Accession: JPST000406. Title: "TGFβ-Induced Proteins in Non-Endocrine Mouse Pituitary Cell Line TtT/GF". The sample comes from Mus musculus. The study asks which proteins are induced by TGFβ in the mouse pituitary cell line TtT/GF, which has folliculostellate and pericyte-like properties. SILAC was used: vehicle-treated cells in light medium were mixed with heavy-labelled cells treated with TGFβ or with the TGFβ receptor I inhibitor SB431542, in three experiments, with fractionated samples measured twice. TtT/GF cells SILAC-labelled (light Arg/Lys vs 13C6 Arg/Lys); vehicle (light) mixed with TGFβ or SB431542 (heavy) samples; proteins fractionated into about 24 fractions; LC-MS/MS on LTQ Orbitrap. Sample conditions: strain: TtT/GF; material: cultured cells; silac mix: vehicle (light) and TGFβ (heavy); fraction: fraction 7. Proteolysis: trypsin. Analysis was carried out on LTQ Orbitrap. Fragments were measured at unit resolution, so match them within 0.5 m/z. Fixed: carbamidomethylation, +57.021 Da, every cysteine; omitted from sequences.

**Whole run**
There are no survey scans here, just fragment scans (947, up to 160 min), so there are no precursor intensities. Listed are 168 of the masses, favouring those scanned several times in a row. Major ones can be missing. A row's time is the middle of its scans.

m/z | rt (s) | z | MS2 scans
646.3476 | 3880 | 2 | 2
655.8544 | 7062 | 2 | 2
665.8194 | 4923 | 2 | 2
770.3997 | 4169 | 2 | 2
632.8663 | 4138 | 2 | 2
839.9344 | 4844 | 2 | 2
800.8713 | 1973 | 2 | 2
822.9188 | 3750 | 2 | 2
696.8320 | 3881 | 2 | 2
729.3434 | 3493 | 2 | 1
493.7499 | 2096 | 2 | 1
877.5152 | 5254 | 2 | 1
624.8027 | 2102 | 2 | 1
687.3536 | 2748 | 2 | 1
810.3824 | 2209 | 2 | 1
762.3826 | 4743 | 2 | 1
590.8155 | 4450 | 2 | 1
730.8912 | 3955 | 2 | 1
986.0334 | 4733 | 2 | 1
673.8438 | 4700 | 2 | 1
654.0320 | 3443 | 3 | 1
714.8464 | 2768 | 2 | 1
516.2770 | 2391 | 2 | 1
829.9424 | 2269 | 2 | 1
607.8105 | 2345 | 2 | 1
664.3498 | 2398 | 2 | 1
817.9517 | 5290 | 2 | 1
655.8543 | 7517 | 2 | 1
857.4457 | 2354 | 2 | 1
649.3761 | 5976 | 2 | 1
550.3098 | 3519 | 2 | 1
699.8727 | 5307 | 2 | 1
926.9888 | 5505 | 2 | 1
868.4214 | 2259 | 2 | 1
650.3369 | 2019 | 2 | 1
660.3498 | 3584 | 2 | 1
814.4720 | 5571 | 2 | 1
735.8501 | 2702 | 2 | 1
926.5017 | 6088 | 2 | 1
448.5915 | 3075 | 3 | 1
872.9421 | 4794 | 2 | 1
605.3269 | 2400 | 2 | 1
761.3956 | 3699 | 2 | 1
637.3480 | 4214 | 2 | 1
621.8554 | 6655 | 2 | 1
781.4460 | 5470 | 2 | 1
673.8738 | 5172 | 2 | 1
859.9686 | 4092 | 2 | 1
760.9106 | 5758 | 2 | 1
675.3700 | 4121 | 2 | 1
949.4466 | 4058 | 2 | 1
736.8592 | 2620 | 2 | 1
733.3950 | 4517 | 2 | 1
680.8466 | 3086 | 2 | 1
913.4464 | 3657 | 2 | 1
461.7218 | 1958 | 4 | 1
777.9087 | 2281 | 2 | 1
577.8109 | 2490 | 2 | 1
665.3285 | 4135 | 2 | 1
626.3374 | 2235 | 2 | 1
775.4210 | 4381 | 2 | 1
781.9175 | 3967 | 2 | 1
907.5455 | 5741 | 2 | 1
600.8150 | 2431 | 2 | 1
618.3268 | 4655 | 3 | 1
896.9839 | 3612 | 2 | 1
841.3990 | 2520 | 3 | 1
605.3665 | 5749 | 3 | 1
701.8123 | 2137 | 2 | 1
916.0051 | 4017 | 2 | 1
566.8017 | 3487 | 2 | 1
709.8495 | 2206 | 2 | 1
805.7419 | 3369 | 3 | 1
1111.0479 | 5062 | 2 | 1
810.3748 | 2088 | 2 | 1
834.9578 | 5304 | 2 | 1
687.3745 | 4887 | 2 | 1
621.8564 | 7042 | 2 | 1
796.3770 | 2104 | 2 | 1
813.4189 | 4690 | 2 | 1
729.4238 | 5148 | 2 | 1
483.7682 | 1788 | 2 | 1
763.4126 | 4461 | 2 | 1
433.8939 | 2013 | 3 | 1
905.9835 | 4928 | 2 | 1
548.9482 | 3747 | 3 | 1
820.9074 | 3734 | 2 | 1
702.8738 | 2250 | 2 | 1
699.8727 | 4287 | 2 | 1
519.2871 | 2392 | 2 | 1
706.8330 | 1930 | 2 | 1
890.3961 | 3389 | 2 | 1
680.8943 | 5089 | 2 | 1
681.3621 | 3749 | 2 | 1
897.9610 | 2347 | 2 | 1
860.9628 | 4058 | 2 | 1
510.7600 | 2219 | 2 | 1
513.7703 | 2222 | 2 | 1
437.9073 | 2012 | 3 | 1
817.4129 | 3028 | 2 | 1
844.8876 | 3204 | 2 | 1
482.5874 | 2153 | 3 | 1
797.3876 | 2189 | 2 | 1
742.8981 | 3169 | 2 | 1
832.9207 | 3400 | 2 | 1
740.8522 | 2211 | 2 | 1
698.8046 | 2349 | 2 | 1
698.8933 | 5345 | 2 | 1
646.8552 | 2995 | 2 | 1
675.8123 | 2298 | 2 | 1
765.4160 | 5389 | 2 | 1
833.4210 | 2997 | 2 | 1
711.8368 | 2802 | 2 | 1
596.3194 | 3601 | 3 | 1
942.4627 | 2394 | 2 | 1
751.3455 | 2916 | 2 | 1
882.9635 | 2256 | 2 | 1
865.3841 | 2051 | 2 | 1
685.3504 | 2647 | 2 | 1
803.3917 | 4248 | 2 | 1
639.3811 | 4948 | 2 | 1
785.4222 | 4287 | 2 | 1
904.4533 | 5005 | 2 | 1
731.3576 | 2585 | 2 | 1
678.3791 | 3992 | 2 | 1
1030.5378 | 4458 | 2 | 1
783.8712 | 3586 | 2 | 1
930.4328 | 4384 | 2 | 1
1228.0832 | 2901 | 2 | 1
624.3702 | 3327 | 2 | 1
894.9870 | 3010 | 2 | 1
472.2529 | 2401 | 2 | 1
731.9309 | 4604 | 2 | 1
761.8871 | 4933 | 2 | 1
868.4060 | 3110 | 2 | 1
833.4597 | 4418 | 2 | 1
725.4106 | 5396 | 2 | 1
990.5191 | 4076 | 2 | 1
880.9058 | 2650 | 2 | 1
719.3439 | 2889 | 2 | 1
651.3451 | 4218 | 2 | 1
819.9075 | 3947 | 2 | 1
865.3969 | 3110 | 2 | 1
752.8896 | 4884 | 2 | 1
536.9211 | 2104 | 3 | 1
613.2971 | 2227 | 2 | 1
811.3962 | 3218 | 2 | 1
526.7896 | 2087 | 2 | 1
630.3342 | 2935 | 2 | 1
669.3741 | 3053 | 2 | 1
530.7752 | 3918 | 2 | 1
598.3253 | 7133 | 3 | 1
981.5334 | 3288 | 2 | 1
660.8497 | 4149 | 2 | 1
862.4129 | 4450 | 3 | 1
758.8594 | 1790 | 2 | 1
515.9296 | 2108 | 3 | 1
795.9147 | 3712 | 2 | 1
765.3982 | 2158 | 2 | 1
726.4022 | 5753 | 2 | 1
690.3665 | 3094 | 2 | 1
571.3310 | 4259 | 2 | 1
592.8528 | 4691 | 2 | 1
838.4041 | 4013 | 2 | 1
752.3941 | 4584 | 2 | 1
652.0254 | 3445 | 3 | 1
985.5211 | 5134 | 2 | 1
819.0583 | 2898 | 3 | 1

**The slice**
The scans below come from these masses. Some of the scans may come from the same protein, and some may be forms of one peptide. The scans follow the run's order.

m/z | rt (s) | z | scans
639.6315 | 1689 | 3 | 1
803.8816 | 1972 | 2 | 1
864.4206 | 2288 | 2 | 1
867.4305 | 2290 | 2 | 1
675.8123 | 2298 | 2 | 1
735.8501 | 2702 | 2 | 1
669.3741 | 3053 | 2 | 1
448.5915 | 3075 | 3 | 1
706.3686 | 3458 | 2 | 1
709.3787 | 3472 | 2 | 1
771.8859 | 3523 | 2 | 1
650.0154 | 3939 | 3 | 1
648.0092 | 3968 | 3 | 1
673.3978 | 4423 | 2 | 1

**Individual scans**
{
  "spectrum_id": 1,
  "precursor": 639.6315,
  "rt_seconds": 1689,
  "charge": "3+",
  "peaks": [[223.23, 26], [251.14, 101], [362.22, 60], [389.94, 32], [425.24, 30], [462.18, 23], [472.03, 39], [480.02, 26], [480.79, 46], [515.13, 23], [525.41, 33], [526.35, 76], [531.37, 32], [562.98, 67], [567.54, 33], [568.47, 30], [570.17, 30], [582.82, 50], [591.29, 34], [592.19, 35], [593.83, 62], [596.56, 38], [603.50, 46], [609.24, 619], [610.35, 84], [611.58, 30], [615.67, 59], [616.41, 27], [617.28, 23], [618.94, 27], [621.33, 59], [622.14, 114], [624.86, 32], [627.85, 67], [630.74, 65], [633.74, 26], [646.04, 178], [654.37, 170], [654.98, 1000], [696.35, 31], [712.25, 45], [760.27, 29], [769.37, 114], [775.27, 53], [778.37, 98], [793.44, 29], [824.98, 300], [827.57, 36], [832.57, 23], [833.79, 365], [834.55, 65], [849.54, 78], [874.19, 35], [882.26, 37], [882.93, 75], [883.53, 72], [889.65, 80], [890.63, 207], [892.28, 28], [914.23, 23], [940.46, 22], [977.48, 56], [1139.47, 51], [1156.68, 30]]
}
Possible peptides:
1. HLENDPSFQAHDTSGQK(+6.02), confident
What each peak is: 223.23 [a2] | 251.14 [b2] | 362.22 [b3-H2O] | 526.35 [y5] | 591.29 [b5-H2O] | 592.19 [b5-NH3] | 609.24 [b5] | 610.35 [b5+i] | 646.04 [y12-H2O^2] | 654.98 [y12^2] | 696.35 [b12^2] | 769.37 [y14^2] | 778.37 [y7] | 793.44 [b7] | 824.98 [y15-H2O^2] | 833.79 [y15^2] | 849.54 [y8] | 882.93 [b16^2] | 890.63 [y16^2] | 940.46 [b8] | 977.48 [y9] | 1139.47 [b10]

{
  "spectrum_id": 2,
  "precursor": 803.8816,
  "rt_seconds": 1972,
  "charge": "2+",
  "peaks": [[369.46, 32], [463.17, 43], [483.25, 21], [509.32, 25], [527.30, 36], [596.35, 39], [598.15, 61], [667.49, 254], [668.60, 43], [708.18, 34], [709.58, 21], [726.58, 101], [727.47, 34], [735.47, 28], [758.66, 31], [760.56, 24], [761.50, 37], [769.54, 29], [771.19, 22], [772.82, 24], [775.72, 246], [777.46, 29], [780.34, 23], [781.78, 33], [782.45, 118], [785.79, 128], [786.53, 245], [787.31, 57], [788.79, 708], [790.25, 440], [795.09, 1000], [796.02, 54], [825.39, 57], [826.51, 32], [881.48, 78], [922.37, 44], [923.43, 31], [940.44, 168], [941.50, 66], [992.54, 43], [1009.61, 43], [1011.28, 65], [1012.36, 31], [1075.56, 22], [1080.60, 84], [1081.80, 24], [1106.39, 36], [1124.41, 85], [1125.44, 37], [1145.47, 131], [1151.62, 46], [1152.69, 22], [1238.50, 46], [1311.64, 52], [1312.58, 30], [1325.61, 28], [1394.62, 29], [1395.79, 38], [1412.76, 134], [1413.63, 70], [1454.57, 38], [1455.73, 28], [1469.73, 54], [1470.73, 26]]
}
Possible peptides:
1. HGTCAAQVDALNSEK(+6.02), confident
What each peak is: 483.25 [y4] | 509.32 [b5-H2O] | 527.30 [b5] | 596.35 [y5] | 598.15 [b6] | 667.49 [y6] | 668.60 [y6+i] | 726.58 [y14-H2O^2] | 735.47 [y14^2] | 782.45 [y7] | 795.09 [parent-H2O^2] | 825.39 [b8] | 826.51 [b8+i] | 881.48 [y8] | 922.37 [b9-H2O] | 940.44 [b9] | 941.50 [b9+i] | 992.54 [y9-NH3] | 1009.61 [y9] | 1080.60 [y10] | 1124.41 [b11] | 1125.44 [b11+i] | 1151.62 [y11] | 1152.69 [y11+i] | 1238.50 [b12] | 1311.64 [y12] | 1312.58 [y12+i] | 1325.61 [b13] | 1394.62 [y13-H2O] | 1412.76 [y13] | 1413.63 [y13+i] | 1454.57 [b14] | 1455.73 [b14+i] | 1469.73 [y14] | 1470.73 [y14+i]

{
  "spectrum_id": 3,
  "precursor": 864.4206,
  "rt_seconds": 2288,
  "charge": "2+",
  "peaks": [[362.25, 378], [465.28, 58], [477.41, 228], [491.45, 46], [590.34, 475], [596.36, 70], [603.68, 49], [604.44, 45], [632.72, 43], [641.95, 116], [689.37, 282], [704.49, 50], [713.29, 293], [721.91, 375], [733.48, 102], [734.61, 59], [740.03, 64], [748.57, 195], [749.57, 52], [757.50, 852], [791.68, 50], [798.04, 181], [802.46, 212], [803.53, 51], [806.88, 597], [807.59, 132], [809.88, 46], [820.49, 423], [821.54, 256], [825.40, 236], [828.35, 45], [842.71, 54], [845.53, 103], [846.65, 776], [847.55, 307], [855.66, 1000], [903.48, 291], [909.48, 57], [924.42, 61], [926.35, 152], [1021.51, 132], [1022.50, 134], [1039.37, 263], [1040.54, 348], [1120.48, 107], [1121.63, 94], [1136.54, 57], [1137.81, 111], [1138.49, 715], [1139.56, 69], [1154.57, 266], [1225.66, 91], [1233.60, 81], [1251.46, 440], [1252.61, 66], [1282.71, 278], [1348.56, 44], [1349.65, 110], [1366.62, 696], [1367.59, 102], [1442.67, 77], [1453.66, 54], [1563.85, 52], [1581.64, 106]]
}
Possible peptides:
1. DVACGANHTLVLDSQK, confident
What each peak is: 362.25 [y3] | 477.41 [y4] | 590.34 [y5] | 641.95 [y12^2] | 689.37 [y6] | 721.91 [y13^2] | 748.57 [y14-H2O^2] | 757.50 [y14^2] | 798.04 [y15-H2O^2] | 802.46 [y7] | 803.53 [y7+i] | 806.88 [y15^2] | 825.40 [b8] | 855.66 [parent-H2O^2] | 903.48 [y8] | 909.48 [b9-NH3] | 926.35 [b9] | 1021.51 [b10-H2O] | 1022.50 [y9-H2O or b10-NH3] | 1039.37 [b10] | 1040.54 [y9] | 1120.48 [b11-H2O] | 1121.63 [b11-H2O+i] | 1136.54 [y10-H2O] | 1138.49 [b11] | 1139.56 [b11+i] | 1154.57 [y10] | 1225.66 [y11] | 1233.60 [b12-H2O] | 1251.46 [b12] | 1252.61 [b12+i] | 1282.71 [y12] | 1348.56 [b13-H2O] | 1349.65 [b13-NH3] | 1366.62 [b13] | 1367.59 [b13+i] | 1442.67 [y13] | 1453.66 [b14] | 1563.85 [b15-H2O] | 1581.64 [b15]

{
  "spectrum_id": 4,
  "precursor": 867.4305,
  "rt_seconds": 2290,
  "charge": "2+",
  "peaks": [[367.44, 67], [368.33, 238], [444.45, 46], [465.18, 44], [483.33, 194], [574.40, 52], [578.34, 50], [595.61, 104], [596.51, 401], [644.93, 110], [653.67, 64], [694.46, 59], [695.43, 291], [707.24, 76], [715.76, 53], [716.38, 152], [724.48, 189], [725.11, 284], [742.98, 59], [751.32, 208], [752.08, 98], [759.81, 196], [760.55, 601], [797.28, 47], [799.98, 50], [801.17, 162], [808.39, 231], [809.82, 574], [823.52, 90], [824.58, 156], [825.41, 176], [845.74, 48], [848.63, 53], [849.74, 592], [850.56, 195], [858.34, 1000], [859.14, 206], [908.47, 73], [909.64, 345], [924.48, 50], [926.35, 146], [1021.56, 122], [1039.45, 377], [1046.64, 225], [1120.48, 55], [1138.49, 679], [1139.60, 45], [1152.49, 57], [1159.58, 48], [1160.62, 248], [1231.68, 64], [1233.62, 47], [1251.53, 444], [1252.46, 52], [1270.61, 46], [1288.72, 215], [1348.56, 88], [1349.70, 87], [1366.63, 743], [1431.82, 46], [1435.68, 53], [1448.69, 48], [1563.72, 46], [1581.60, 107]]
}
Compared with scan 3, the neutral mass is about 6.02 Da heavier. The peaks in common include scan 3's b8, b9, b10, b11, b12, b13 and b15. Moved by the same mass: scan 3's y3 to 368.33, y4 to 483.33, y5 to 596.51, y6 to 695.43, y8 to 909.64.
Possible peptides:
1. DVACGANHTLVLDSQK(+6.02), confident
What each peak is: 368.33 [y3] | 465.18 [y4-H2O] | 483.33 [y4] | 574.40 [b6] | 578.34 [y5-H2O] | 596.51 [y5] | 644.93 [y12^2] | 695.43 [y6] | 725.11 [y13^2] | 760.55 [y14^2] | 797.28 [a8] | 801.17 [y15-H2O^2] | 808.39 [y7 or b8-NH3] | 809.82 [y15^2] | 825.41 [b8] | 858.34 [parent-H2O^2] | 908.47 [b9-H2O] | 909.64 [y8] | 926.35 [b9] | 1021.56 [b10-H2O] | 1039.45 [b10] | 1046.64 [y9] | 1120.48 [b11-H2O] | 1138.49 [b11] | 1139.60 [b11+i] | 1160.62 [y10] | 1231.68 [y11] | 1233.62 [b12-H2O] | 1251.53 [b12] | 1252.46 [b12+i] | 1270.61 [y12-H2O] | 1288.72 [y12] | 1348.56 [b13-H2O] | 1366.63 [b13] | 1431.82 [y13-NH3] | 1435.68 [b14-H2O] | 1448.69 [y13] | 1563.72 [b15-H2O] | 1581.60 [b15]

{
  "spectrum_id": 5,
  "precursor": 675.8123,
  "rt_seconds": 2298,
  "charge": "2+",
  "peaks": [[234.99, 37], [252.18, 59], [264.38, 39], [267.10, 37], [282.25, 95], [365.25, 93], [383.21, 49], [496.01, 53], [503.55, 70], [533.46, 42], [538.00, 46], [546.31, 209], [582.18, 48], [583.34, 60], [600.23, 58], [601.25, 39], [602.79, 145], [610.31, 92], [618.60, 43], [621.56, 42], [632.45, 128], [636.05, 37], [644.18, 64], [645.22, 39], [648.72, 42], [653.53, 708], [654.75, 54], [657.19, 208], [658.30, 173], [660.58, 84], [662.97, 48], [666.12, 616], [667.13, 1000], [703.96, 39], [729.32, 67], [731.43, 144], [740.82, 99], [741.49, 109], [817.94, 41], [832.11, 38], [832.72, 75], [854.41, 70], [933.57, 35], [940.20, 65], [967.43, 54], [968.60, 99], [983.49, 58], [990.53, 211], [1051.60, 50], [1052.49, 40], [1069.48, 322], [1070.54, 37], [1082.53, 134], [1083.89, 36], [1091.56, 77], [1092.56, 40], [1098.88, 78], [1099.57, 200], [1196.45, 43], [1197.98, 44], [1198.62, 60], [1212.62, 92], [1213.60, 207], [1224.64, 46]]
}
Possible peptides:
1. HNMNIGTWDEK(+6.02), confident
What each peak is: 252.18 [b2] | 282.25 [y2] | 365.25 [b3-H2O] | 383.21 [b3] | 583.34 [y4] | 610.31 [b5] | 667.13 [parent-H2O^2] | 741.49 [y6] | 854.41 [y7] | 968.60 [y8] | 1051.60 [b9-H2O] | 1069.48 [b9] | 1070.54 [b9+i] | 1082.53 [y9-NH3] | 1099.57 [y9] | 1198.62 [b10] | 1213.60 [y10]

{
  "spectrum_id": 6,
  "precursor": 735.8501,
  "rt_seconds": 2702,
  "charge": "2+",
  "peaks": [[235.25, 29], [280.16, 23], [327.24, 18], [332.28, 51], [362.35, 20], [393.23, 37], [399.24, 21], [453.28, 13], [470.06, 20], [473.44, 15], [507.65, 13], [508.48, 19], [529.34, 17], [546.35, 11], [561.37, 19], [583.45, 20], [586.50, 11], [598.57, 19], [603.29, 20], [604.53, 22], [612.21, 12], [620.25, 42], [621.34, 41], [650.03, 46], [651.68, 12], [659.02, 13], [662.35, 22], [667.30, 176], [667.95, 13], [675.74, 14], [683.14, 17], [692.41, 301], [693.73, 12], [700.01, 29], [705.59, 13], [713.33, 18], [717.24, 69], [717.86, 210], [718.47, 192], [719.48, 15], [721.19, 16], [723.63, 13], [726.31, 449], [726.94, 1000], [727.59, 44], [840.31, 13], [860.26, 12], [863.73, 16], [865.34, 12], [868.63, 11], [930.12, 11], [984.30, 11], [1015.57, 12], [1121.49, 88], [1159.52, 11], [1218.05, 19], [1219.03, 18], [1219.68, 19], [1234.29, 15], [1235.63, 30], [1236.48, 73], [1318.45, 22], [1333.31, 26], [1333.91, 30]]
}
Possible peptides:
1. HPDASVNFSEFSK(+6.02), confident
What each peak is: 235.25 [b2] | 332.28 [b3-H2O] | 393.23 [a4] | 603.29 [y5] | 667.30 [y12^2] | 726.94 [parent-H2O^2] | 1121.49 [y10] | 1236.48 [y11] | 1318.45 [b12]

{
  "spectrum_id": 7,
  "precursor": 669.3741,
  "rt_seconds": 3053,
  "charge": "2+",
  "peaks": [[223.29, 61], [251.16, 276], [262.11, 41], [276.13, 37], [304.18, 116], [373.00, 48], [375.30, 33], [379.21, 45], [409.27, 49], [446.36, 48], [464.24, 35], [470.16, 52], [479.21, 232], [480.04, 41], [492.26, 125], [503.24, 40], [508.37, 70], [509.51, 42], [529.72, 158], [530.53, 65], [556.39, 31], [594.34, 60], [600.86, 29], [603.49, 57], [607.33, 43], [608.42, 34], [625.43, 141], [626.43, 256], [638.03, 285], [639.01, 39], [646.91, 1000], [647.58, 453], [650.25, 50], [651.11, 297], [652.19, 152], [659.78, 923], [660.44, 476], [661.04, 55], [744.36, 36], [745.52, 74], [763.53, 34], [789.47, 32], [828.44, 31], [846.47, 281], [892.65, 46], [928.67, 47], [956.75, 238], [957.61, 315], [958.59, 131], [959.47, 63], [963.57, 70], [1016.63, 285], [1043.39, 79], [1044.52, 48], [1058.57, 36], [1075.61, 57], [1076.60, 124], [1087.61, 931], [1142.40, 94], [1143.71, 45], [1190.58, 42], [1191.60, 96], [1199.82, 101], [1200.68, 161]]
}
Possible peptides:
1. HLAGLGLTEAIDK, confident
What each peak is: 223.29 [a2] | 251.16 [b2] | 262.11 [y2] | 304.18 [b3-H2O] | 375.30 [y3] | 379.21 [b4] | 446.36 [y4] | 464.24 [a5] | 492.26 [b5] | 600.86 [y12^2] | 660.44 [parent-H2O^2] | 745.52 [b8-H2O] | 763.53 [b8] | 789.47 [y7] | 828.44 [y8-H2O] | 846.47 [y8] | 963.57 [b10] | 1016.63 [y10] | 1058.57 [b11-H2O] | 1076.60 [b11] | 1087.61 [y11] | 1191.60 [b12] | 1200.68 [y12]

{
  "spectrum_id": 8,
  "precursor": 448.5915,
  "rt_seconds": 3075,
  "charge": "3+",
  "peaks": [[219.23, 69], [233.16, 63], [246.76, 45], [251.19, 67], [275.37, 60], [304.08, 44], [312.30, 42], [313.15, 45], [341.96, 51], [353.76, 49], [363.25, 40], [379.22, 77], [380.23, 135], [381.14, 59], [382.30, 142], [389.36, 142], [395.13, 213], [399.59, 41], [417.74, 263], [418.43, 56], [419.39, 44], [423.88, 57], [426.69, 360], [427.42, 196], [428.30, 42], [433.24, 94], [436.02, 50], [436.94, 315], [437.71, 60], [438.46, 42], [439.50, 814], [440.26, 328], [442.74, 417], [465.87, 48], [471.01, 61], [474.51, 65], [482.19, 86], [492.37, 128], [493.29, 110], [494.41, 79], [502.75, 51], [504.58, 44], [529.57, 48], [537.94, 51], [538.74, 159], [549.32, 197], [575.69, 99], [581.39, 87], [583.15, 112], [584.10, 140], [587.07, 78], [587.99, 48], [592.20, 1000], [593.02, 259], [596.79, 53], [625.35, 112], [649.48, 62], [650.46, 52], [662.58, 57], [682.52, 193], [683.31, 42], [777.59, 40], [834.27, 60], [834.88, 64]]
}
Possible peptides:
1. HLAGLGLTEAIDK(+6.02), confident
What each peak is: 233.16 [b2-H2O] | 275.37 [b6^2] | 363.25 [y3-H2O] | 379.22 [b4] | 382.30 [b8^2] | 389.36 [y7-H2O^2] | 426.69 [y8^2] | 442.74 [parent-H2O^3] | 482.19 [b10^2] | 492.37 [b5] | 549.32 [b6] | 581.39 [y5] | 662.58 [b7] | 682.52 [y6]

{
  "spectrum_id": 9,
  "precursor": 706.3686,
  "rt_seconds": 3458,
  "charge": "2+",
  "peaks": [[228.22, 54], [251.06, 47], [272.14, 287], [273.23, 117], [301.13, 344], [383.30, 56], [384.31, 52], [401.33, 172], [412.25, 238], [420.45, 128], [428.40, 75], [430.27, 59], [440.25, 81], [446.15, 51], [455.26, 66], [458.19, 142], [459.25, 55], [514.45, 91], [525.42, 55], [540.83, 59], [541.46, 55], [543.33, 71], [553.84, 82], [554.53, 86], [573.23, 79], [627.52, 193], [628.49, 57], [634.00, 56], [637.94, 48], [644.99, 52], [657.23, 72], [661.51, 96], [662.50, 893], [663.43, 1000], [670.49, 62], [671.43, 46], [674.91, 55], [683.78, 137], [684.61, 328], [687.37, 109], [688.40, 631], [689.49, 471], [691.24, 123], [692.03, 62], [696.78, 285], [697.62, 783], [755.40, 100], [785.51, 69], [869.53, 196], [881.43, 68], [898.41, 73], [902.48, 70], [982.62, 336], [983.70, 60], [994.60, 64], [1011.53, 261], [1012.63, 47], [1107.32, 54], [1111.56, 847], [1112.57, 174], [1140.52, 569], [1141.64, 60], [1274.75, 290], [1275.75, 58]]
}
Possible peptides:
1. HYELNQLLEPR, confident
What each peak is: 272.14 [y2] | 301.13 [b2] | 383.30 [y3-H2O] | 401.33 [y3] | 412.25 [b3-H2O] | 430.27 [b3] | 514.45 [y4] | 525.42 [b4-H2O] | 543.33 [b4] | 627.52 [y5] | 628.49 [y5+i] | 637.94 [y10^2] | 657.23 [b5] | 697.62 [parent-H2O^2] | 755.40 [y6] | 785.51 [b6] | 869.53 [y7] | 881.43 [b7-NH3] | 898.41 [b7] | 982.62 [y8] | 983.70 [y8+i] | 994.60 [b8-NH3] | 1011.53 [b8] | 1012.63 [b8+i] | 1111.56 [y9] | 1112.57 [y9+i] | 1140.52 [b9] | 1141.64 [b9+i] | 1274.75 [y10] | 1275.75 [y10+i]

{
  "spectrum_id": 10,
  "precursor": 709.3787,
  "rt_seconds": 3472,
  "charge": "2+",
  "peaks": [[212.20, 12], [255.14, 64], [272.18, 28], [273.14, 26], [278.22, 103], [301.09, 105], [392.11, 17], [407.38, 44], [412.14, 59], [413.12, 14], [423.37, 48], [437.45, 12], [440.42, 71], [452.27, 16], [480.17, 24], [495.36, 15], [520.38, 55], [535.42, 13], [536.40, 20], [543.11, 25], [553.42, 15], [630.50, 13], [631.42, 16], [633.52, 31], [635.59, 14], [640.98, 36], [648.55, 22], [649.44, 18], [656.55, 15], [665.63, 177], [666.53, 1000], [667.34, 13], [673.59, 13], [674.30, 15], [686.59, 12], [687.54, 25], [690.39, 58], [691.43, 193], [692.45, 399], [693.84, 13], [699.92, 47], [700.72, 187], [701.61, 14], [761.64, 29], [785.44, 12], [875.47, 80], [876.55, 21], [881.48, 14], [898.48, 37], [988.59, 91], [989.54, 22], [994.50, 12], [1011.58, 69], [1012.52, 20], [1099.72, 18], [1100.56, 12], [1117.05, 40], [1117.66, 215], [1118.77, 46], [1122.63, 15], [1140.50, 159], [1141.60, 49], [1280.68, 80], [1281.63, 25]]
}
Relative to scan 9, this peptide measures about 6.02 Da heavier. Recurring here: scan 9's b2, b7, b8 and b9. Moved by the same mass: scan 9's y2 to 278.22, y3 to 407.38, y4 to 520.38, y5 to 633.52, y6 to 761.64.
Possible peptides:
1. HYELNQLLEPR(+6.02), confident
What each peak is: 278.22 [y2] | 301.09 [b2] | 407.38 [y3] | 412.14 [b3-H2O] | 413.12 [b3-H2O+i] | 520.38 [y4] | 633.52 [y5] | 640.98 [y10^2] | 700.72 [parent-H2O^2] | 761.64 [y6] | 875.47 [y7] | 876.55 [y7+i] | 898.48 [b7] | 988.59 [y8] | 989.54 [y8+i] | 1011.58 [b8] | 1012.52 [b8+i] | 1117.66 [y9] | 1118.77 [y9+i] | 1140.50 [b9] | 1141.60 [b9+i] | 1280.68 [y10] | 1281.63 [y10+i]

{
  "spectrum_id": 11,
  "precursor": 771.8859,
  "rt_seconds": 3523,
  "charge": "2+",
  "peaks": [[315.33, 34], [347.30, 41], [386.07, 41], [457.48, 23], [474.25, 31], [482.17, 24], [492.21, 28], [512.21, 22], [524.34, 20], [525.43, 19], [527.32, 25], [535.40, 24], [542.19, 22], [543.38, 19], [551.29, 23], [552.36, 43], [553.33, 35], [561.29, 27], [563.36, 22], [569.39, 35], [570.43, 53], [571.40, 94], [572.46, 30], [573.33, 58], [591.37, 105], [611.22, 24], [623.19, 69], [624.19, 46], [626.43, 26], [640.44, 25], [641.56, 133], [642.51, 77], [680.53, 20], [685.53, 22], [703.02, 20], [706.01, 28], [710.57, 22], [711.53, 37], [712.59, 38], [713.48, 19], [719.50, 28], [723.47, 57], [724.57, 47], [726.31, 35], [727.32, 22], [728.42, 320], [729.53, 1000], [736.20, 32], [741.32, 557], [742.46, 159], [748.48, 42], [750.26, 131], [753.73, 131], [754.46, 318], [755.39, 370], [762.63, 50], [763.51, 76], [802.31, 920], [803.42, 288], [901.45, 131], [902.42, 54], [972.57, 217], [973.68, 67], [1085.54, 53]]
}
Possible peptides:
1. TDIQIAVPSGCYGR(+6.02), leaning
What each peak is: 561.29 [y4] | 571.40 [b5] | 572.46 [b5+i] | 723.47 [b7-H2O] | 741.32 [b7] | 742.46 [b7+i] | 802.31 [y7] | 803.42 [y7+i] | 901.45 [y8] | 902.42 [y8+i] | 972.57 [y9] | 973.68 [y9+i] | 1085.54 [y10]

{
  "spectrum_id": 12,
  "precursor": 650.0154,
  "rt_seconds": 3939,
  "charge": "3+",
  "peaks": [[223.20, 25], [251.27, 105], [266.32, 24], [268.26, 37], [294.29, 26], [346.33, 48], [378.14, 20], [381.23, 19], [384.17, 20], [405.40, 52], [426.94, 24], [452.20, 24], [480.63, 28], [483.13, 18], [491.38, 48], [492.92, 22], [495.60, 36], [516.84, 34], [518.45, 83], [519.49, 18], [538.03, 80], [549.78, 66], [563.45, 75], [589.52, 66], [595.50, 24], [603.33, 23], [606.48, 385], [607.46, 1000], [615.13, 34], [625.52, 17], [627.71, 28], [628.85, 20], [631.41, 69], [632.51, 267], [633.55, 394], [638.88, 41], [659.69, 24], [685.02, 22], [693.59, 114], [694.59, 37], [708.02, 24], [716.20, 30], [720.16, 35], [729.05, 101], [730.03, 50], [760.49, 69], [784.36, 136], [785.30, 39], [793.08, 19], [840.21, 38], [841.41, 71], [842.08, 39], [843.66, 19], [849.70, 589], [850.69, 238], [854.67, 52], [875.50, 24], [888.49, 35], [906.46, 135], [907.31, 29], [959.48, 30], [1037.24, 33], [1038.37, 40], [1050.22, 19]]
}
Possible peptides:
1. HLLQAPVDDAQEILHSR(+6.02), confident
What each peak is: 223.20 [a2] | 251.27 [b2] | 268.26 [y2] | 346.33 [b3-H2O] | 405.40 [y3] | 518.45 [y4] | 519.49 [y4+i] | 538.03 [y9^2] | 563.45 [b5] | 631.41 [y5] | 632.51 [a6] | 693.59 [y12^2] | 729.05 [y13^2] | 760.49 [y6] | 784.36 [y14-H2O^2 or y14-NH3^2] | 849.70 [y15^2] | 906.46 [y16^2]

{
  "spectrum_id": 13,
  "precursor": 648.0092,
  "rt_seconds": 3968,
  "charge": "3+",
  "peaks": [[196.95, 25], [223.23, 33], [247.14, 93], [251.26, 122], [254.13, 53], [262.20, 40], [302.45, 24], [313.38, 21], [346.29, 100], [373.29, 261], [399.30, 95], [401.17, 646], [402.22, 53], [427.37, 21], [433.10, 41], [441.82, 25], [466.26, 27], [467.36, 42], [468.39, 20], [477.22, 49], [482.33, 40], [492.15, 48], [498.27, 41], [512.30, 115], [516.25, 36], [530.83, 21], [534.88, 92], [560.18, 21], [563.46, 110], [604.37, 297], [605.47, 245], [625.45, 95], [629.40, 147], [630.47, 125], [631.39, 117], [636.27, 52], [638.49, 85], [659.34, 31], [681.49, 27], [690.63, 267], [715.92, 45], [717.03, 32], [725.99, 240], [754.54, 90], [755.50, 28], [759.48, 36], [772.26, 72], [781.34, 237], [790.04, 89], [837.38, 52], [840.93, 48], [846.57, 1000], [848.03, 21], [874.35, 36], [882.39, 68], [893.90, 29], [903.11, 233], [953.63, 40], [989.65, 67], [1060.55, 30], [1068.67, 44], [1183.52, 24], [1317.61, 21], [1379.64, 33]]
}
Against scan 12, this peptide measures about 6.02 Da lighter. The peaks in common include that scan's b2 and b5. Shifted by that mass: that scan's y2 to 262.20, y3 to 399.30, y4 to 512.30, y5 to 625.45, y6 to 754.54.
Possible peptides:
1. HLLQAPVDDAQEILHSR, confident
What each peak is: 223.23 [a2] | 247.14 [b4^2] | 251.26 [b2] | 262.20 [y2] | 313.38 [y5^2] | 346.29 [b3-H2O] | 399.30 [y3] | 441.82 [y7^2] | 512.30 [y4] | 530.83 [b10^2] | 534.88 [y9^2] | 563.46 [b5] | 625.45 [y5] | 659.34 [b12^2] | 681.49 [y12-H2O^2] | 690.63 [y12^2] | 715.92 [b13^2] | 725.99 [y13^2] | 754.54 [y6] | 755.50 [y6+i] | 759.48 [b7] | 790.04 [y14^2] | 840.93 [b15^2] | 846.57 [y15^2] | 903.11 [y16^2] | 953.63 [y8] | 989.65 [b9] | 1060.55 [b10] | 1068.67 [y9] | 1183.52 [y10] | 1317.61 [b12] | 1379.64 [y12]

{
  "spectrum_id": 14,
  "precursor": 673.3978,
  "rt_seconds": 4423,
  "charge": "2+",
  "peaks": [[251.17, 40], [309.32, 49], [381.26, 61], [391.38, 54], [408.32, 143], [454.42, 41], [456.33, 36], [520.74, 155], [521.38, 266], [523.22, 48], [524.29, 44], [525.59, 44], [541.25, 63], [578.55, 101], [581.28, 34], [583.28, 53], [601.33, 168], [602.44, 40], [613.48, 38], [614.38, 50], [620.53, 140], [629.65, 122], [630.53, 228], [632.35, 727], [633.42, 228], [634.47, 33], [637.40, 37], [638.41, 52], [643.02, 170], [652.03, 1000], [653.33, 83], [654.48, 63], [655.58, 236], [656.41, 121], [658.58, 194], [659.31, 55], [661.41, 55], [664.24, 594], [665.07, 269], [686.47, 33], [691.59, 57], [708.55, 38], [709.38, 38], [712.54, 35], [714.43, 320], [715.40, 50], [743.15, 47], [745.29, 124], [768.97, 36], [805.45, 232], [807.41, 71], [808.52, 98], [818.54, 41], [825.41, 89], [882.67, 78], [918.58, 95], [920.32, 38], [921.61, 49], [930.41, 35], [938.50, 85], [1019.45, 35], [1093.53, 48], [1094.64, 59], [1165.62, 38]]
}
Possible peptides:
1. EANLLNAVIVQR(+6.02), confident
What each peak is: 309.32 [y2] | 408.32 [y3] | 521.38 [y4] | 523.22 [b5-H2O] | 541.25 [b5] | 620.53 [y5] | 637.40 [b6-H2O] | 638.41 [b6-NH3] | 664.24 [parent-H2O^2] | 691.59 [y6] | 805.45 [y7] | 807.41 [b8-H2O] | 808.52 [b8-NH3] | 825.41 [b8] | 918.58 [y8] | 921.61 [b9-NH3] | 938.50 [b9] | 1165.62 [b11]

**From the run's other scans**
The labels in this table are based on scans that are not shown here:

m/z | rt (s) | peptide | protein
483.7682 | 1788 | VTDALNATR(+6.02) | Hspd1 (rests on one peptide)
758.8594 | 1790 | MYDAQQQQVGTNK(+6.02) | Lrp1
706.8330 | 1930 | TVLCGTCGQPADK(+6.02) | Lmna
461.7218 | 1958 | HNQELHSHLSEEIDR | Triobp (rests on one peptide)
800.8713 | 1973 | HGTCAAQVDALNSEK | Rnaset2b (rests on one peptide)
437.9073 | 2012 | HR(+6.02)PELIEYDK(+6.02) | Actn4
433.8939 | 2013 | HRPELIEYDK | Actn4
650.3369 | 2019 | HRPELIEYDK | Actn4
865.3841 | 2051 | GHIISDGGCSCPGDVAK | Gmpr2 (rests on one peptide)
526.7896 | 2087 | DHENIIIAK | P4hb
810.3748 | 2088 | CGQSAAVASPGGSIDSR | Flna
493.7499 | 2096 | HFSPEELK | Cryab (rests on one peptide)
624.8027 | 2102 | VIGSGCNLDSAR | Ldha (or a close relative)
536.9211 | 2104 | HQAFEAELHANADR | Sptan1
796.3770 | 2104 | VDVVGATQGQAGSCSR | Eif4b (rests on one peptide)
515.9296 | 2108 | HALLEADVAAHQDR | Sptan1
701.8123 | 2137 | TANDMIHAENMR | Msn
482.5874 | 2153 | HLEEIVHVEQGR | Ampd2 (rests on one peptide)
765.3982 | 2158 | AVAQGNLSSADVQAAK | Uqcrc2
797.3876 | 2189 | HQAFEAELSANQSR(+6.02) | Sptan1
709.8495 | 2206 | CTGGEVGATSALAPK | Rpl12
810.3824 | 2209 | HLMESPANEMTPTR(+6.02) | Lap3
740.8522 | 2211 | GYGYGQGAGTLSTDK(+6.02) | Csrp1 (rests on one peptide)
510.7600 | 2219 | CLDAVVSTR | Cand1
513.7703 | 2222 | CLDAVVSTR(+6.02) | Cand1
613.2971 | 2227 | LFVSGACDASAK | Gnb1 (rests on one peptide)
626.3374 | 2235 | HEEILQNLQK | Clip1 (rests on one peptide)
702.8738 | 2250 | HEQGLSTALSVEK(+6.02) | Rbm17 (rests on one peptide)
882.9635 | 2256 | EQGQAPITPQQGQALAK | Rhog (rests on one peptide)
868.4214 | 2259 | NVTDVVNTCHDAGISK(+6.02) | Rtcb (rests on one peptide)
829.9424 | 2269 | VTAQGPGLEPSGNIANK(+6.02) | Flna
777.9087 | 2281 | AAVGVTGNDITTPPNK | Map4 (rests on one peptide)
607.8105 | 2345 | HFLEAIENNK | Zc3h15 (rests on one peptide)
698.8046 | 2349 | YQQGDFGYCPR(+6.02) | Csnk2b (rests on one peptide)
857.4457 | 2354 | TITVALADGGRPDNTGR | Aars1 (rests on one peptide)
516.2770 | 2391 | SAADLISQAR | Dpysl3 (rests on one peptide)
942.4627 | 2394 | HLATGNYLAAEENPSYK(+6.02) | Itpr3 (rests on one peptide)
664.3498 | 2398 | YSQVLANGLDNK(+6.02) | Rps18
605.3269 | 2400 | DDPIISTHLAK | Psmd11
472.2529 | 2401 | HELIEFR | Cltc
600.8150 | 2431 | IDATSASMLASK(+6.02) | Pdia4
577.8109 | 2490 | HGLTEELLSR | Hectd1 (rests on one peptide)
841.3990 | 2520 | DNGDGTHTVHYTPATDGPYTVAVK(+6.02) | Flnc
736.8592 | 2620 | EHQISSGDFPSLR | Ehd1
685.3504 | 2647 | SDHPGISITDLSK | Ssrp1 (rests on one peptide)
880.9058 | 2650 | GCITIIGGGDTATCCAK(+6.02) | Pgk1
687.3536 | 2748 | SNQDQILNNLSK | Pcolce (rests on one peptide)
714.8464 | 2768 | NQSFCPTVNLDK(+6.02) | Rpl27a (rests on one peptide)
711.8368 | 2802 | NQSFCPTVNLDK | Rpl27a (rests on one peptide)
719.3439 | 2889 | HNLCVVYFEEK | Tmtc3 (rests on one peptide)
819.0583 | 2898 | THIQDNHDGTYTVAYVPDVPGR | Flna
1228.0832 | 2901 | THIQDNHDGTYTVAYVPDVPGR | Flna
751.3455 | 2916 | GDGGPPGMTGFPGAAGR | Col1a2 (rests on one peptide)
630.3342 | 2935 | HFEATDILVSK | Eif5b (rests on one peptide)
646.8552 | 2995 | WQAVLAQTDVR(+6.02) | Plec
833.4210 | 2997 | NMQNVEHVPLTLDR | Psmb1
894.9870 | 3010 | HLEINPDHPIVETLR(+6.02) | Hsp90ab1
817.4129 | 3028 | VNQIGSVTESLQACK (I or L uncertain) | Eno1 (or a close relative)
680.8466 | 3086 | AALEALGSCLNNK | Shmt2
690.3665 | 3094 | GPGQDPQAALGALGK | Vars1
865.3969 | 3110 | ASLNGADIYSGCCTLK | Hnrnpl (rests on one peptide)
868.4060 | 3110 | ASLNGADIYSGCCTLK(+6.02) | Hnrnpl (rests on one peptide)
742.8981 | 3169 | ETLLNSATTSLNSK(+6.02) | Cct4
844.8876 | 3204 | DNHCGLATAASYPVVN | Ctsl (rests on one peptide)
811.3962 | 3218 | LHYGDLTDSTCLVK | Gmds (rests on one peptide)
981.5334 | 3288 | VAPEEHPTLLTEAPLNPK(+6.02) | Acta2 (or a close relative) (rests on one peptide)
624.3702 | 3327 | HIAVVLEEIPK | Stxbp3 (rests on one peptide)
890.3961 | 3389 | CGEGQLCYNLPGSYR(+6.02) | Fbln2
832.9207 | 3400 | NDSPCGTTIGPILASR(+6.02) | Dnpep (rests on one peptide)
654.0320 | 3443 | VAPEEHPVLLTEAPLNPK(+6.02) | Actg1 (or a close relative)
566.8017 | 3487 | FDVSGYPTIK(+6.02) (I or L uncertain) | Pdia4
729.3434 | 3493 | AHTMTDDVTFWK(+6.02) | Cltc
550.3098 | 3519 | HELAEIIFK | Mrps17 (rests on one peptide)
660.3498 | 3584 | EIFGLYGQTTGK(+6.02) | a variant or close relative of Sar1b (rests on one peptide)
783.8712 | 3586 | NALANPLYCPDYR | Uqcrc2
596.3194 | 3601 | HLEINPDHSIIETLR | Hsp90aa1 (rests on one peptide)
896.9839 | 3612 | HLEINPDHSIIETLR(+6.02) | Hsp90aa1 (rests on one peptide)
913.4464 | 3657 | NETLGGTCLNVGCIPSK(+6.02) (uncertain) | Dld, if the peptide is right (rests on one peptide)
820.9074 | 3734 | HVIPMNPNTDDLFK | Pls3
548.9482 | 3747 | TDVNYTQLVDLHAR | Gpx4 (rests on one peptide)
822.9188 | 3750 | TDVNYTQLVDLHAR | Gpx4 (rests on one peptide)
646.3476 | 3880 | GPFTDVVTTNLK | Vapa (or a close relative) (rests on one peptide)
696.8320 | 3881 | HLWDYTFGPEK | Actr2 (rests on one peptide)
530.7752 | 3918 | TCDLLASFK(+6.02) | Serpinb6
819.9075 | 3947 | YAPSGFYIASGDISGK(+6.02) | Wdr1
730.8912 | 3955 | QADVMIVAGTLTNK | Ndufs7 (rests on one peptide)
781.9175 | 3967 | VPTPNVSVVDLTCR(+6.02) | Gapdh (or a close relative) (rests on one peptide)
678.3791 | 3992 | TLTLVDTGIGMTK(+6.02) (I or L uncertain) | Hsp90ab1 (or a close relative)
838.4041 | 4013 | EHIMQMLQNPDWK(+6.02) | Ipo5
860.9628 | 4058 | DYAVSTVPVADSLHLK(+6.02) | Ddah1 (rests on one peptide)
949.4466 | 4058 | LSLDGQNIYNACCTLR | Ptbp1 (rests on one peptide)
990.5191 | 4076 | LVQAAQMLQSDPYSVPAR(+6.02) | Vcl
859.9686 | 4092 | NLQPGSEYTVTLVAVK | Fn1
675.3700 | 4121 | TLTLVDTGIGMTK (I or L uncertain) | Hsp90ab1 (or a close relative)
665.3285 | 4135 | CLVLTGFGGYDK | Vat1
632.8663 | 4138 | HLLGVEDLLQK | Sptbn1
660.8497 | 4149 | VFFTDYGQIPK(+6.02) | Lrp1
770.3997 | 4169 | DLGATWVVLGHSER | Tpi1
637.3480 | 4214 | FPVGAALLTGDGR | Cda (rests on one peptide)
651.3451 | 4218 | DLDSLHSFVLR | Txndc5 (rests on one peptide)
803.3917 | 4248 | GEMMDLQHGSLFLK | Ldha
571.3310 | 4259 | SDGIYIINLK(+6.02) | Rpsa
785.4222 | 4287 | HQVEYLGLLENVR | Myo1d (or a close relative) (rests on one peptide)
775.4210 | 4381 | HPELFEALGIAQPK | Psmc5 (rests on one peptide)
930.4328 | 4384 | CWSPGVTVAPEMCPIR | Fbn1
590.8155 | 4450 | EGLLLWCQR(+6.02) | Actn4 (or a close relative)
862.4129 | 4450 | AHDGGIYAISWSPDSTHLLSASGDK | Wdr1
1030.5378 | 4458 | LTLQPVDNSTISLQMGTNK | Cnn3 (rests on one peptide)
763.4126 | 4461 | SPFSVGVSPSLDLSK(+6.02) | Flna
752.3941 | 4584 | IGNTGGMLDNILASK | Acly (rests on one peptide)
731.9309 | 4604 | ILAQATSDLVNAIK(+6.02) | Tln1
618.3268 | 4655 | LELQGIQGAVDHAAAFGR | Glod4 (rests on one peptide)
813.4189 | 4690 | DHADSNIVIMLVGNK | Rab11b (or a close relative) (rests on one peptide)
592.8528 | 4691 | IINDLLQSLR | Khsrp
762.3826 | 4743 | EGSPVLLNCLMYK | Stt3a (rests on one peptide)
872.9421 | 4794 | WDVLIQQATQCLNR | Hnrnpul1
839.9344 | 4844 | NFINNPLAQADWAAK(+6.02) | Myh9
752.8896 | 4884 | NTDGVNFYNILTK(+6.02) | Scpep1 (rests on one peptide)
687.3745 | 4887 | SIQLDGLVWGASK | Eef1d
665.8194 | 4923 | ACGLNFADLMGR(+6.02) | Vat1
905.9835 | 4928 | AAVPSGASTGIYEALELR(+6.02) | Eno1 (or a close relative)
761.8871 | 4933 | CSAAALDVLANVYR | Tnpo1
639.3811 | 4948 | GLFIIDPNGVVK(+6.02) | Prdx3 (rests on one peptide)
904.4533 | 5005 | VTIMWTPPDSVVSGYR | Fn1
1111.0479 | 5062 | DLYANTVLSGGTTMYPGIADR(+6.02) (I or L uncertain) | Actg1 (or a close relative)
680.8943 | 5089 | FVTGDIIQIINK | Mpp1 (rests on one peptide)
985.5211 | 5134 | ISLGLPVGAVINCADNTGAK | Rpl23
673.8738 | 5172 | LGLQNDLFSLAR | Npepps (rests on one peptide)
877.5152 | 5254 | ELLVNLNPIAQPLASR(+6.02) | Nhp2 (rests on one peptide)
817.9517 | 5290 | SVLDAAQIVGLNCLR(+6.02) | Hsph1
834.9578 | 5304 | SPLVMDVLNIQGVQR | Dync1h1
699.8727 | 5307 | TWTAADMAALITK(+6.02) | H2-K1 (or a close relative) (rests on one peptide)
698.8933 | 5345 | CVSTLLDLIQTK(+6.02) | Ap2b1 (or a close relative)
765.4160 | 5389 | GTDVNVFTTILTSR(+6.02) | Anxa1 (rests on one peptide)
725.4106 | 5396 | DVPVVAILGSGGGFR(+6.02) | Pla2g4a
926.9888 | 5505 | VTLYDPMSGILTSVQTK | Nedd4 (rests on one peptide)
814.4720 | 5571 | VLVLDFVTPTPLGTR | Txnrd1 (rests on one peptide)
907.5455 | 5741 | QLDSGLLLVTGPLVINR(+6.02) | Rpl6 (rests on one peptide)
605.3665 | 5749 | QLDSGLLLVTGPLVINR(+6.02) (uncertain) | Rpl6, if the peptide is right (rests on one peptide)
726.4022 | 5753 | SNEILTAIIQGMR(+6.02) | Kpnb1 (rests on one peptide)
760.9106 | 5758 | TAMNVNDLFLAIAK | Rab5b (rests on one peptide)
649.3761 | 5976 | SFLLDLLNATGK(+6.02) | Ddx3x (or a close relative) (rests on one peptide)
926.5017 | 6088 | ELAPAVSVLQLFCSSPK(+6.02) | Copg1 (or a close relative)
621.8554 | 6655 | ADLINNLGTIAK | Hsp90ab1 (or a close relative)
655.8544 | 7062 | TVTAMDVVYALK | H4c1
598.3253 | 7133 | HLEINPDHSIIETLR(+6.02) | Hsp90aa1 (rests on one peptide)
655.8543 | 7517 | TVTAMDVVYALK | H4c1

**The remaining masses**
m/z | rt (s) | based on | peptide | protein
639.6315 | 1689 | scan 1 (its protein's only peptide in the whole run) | HLENDPSFQAHDTSGQK(+6.02) | Ranbp2 (rests on one peptide)
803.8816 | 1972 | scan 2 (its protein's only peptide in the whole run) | HGTCAAQVDALNSEK(+6.02) | Rnaset2b (rests on one peptide)
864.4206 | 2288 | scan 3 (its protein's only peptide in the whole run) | DVACGANHTLVLDSQK | Rcc2 (rests on one peptide)
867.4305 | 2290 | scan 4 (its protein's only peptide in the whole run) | DVACGANHTLVLDSQK(+6.02) | Rcc2 (rests on one peptide)
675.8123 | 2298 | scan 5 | HNMNIGTWDEK(+6.02) | Ythdf3
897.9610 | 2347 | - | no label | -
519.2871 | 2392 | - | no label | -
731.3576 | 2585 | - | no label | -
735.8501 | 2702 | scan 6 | HPDASVNFSEFSK(+6.02) | Hmgb1
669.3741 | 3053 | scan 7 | HLAGLGLTEAIDK | Serpinh1
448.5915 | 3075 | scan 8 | HLAGLGLTEAIDK(+6.02) | Serpinh1
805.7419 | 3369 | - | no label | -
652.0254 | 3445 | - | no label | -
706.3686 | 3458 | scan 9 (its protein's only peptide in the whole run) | HYELNQLLEPR | Nup98 (rests on one peptide)
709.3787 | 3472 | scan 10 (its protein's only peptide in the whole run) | HYELNQLLEPR(+6.02) | Nup98 (rests on one peptide)
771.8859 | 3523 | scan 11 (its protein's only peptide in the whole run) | TDIQIAVPSGCYGR(+6.02) (uncertain) | Dut, if the peptide is right (rests on one peptide)
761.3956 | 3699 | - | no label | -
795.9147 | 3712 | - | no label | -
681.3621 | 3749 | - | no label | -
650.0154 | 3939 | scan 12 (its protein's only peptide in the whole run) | HLLQAPVDDAQEILHSR(+6.02) | Sec23a (rests on one peptide)
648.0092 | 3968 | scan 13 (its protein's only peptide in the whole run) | HLLQAPVDDAQEILHSR | Sec23a (rests on one peptide)
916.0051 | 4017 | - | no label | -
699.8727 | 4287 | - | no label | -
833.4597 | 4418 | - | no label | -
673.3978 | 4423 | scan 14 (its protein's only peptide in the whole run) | EANLLNAVIVQR(+6.02) | Nsfl1c (rests on one peptide)
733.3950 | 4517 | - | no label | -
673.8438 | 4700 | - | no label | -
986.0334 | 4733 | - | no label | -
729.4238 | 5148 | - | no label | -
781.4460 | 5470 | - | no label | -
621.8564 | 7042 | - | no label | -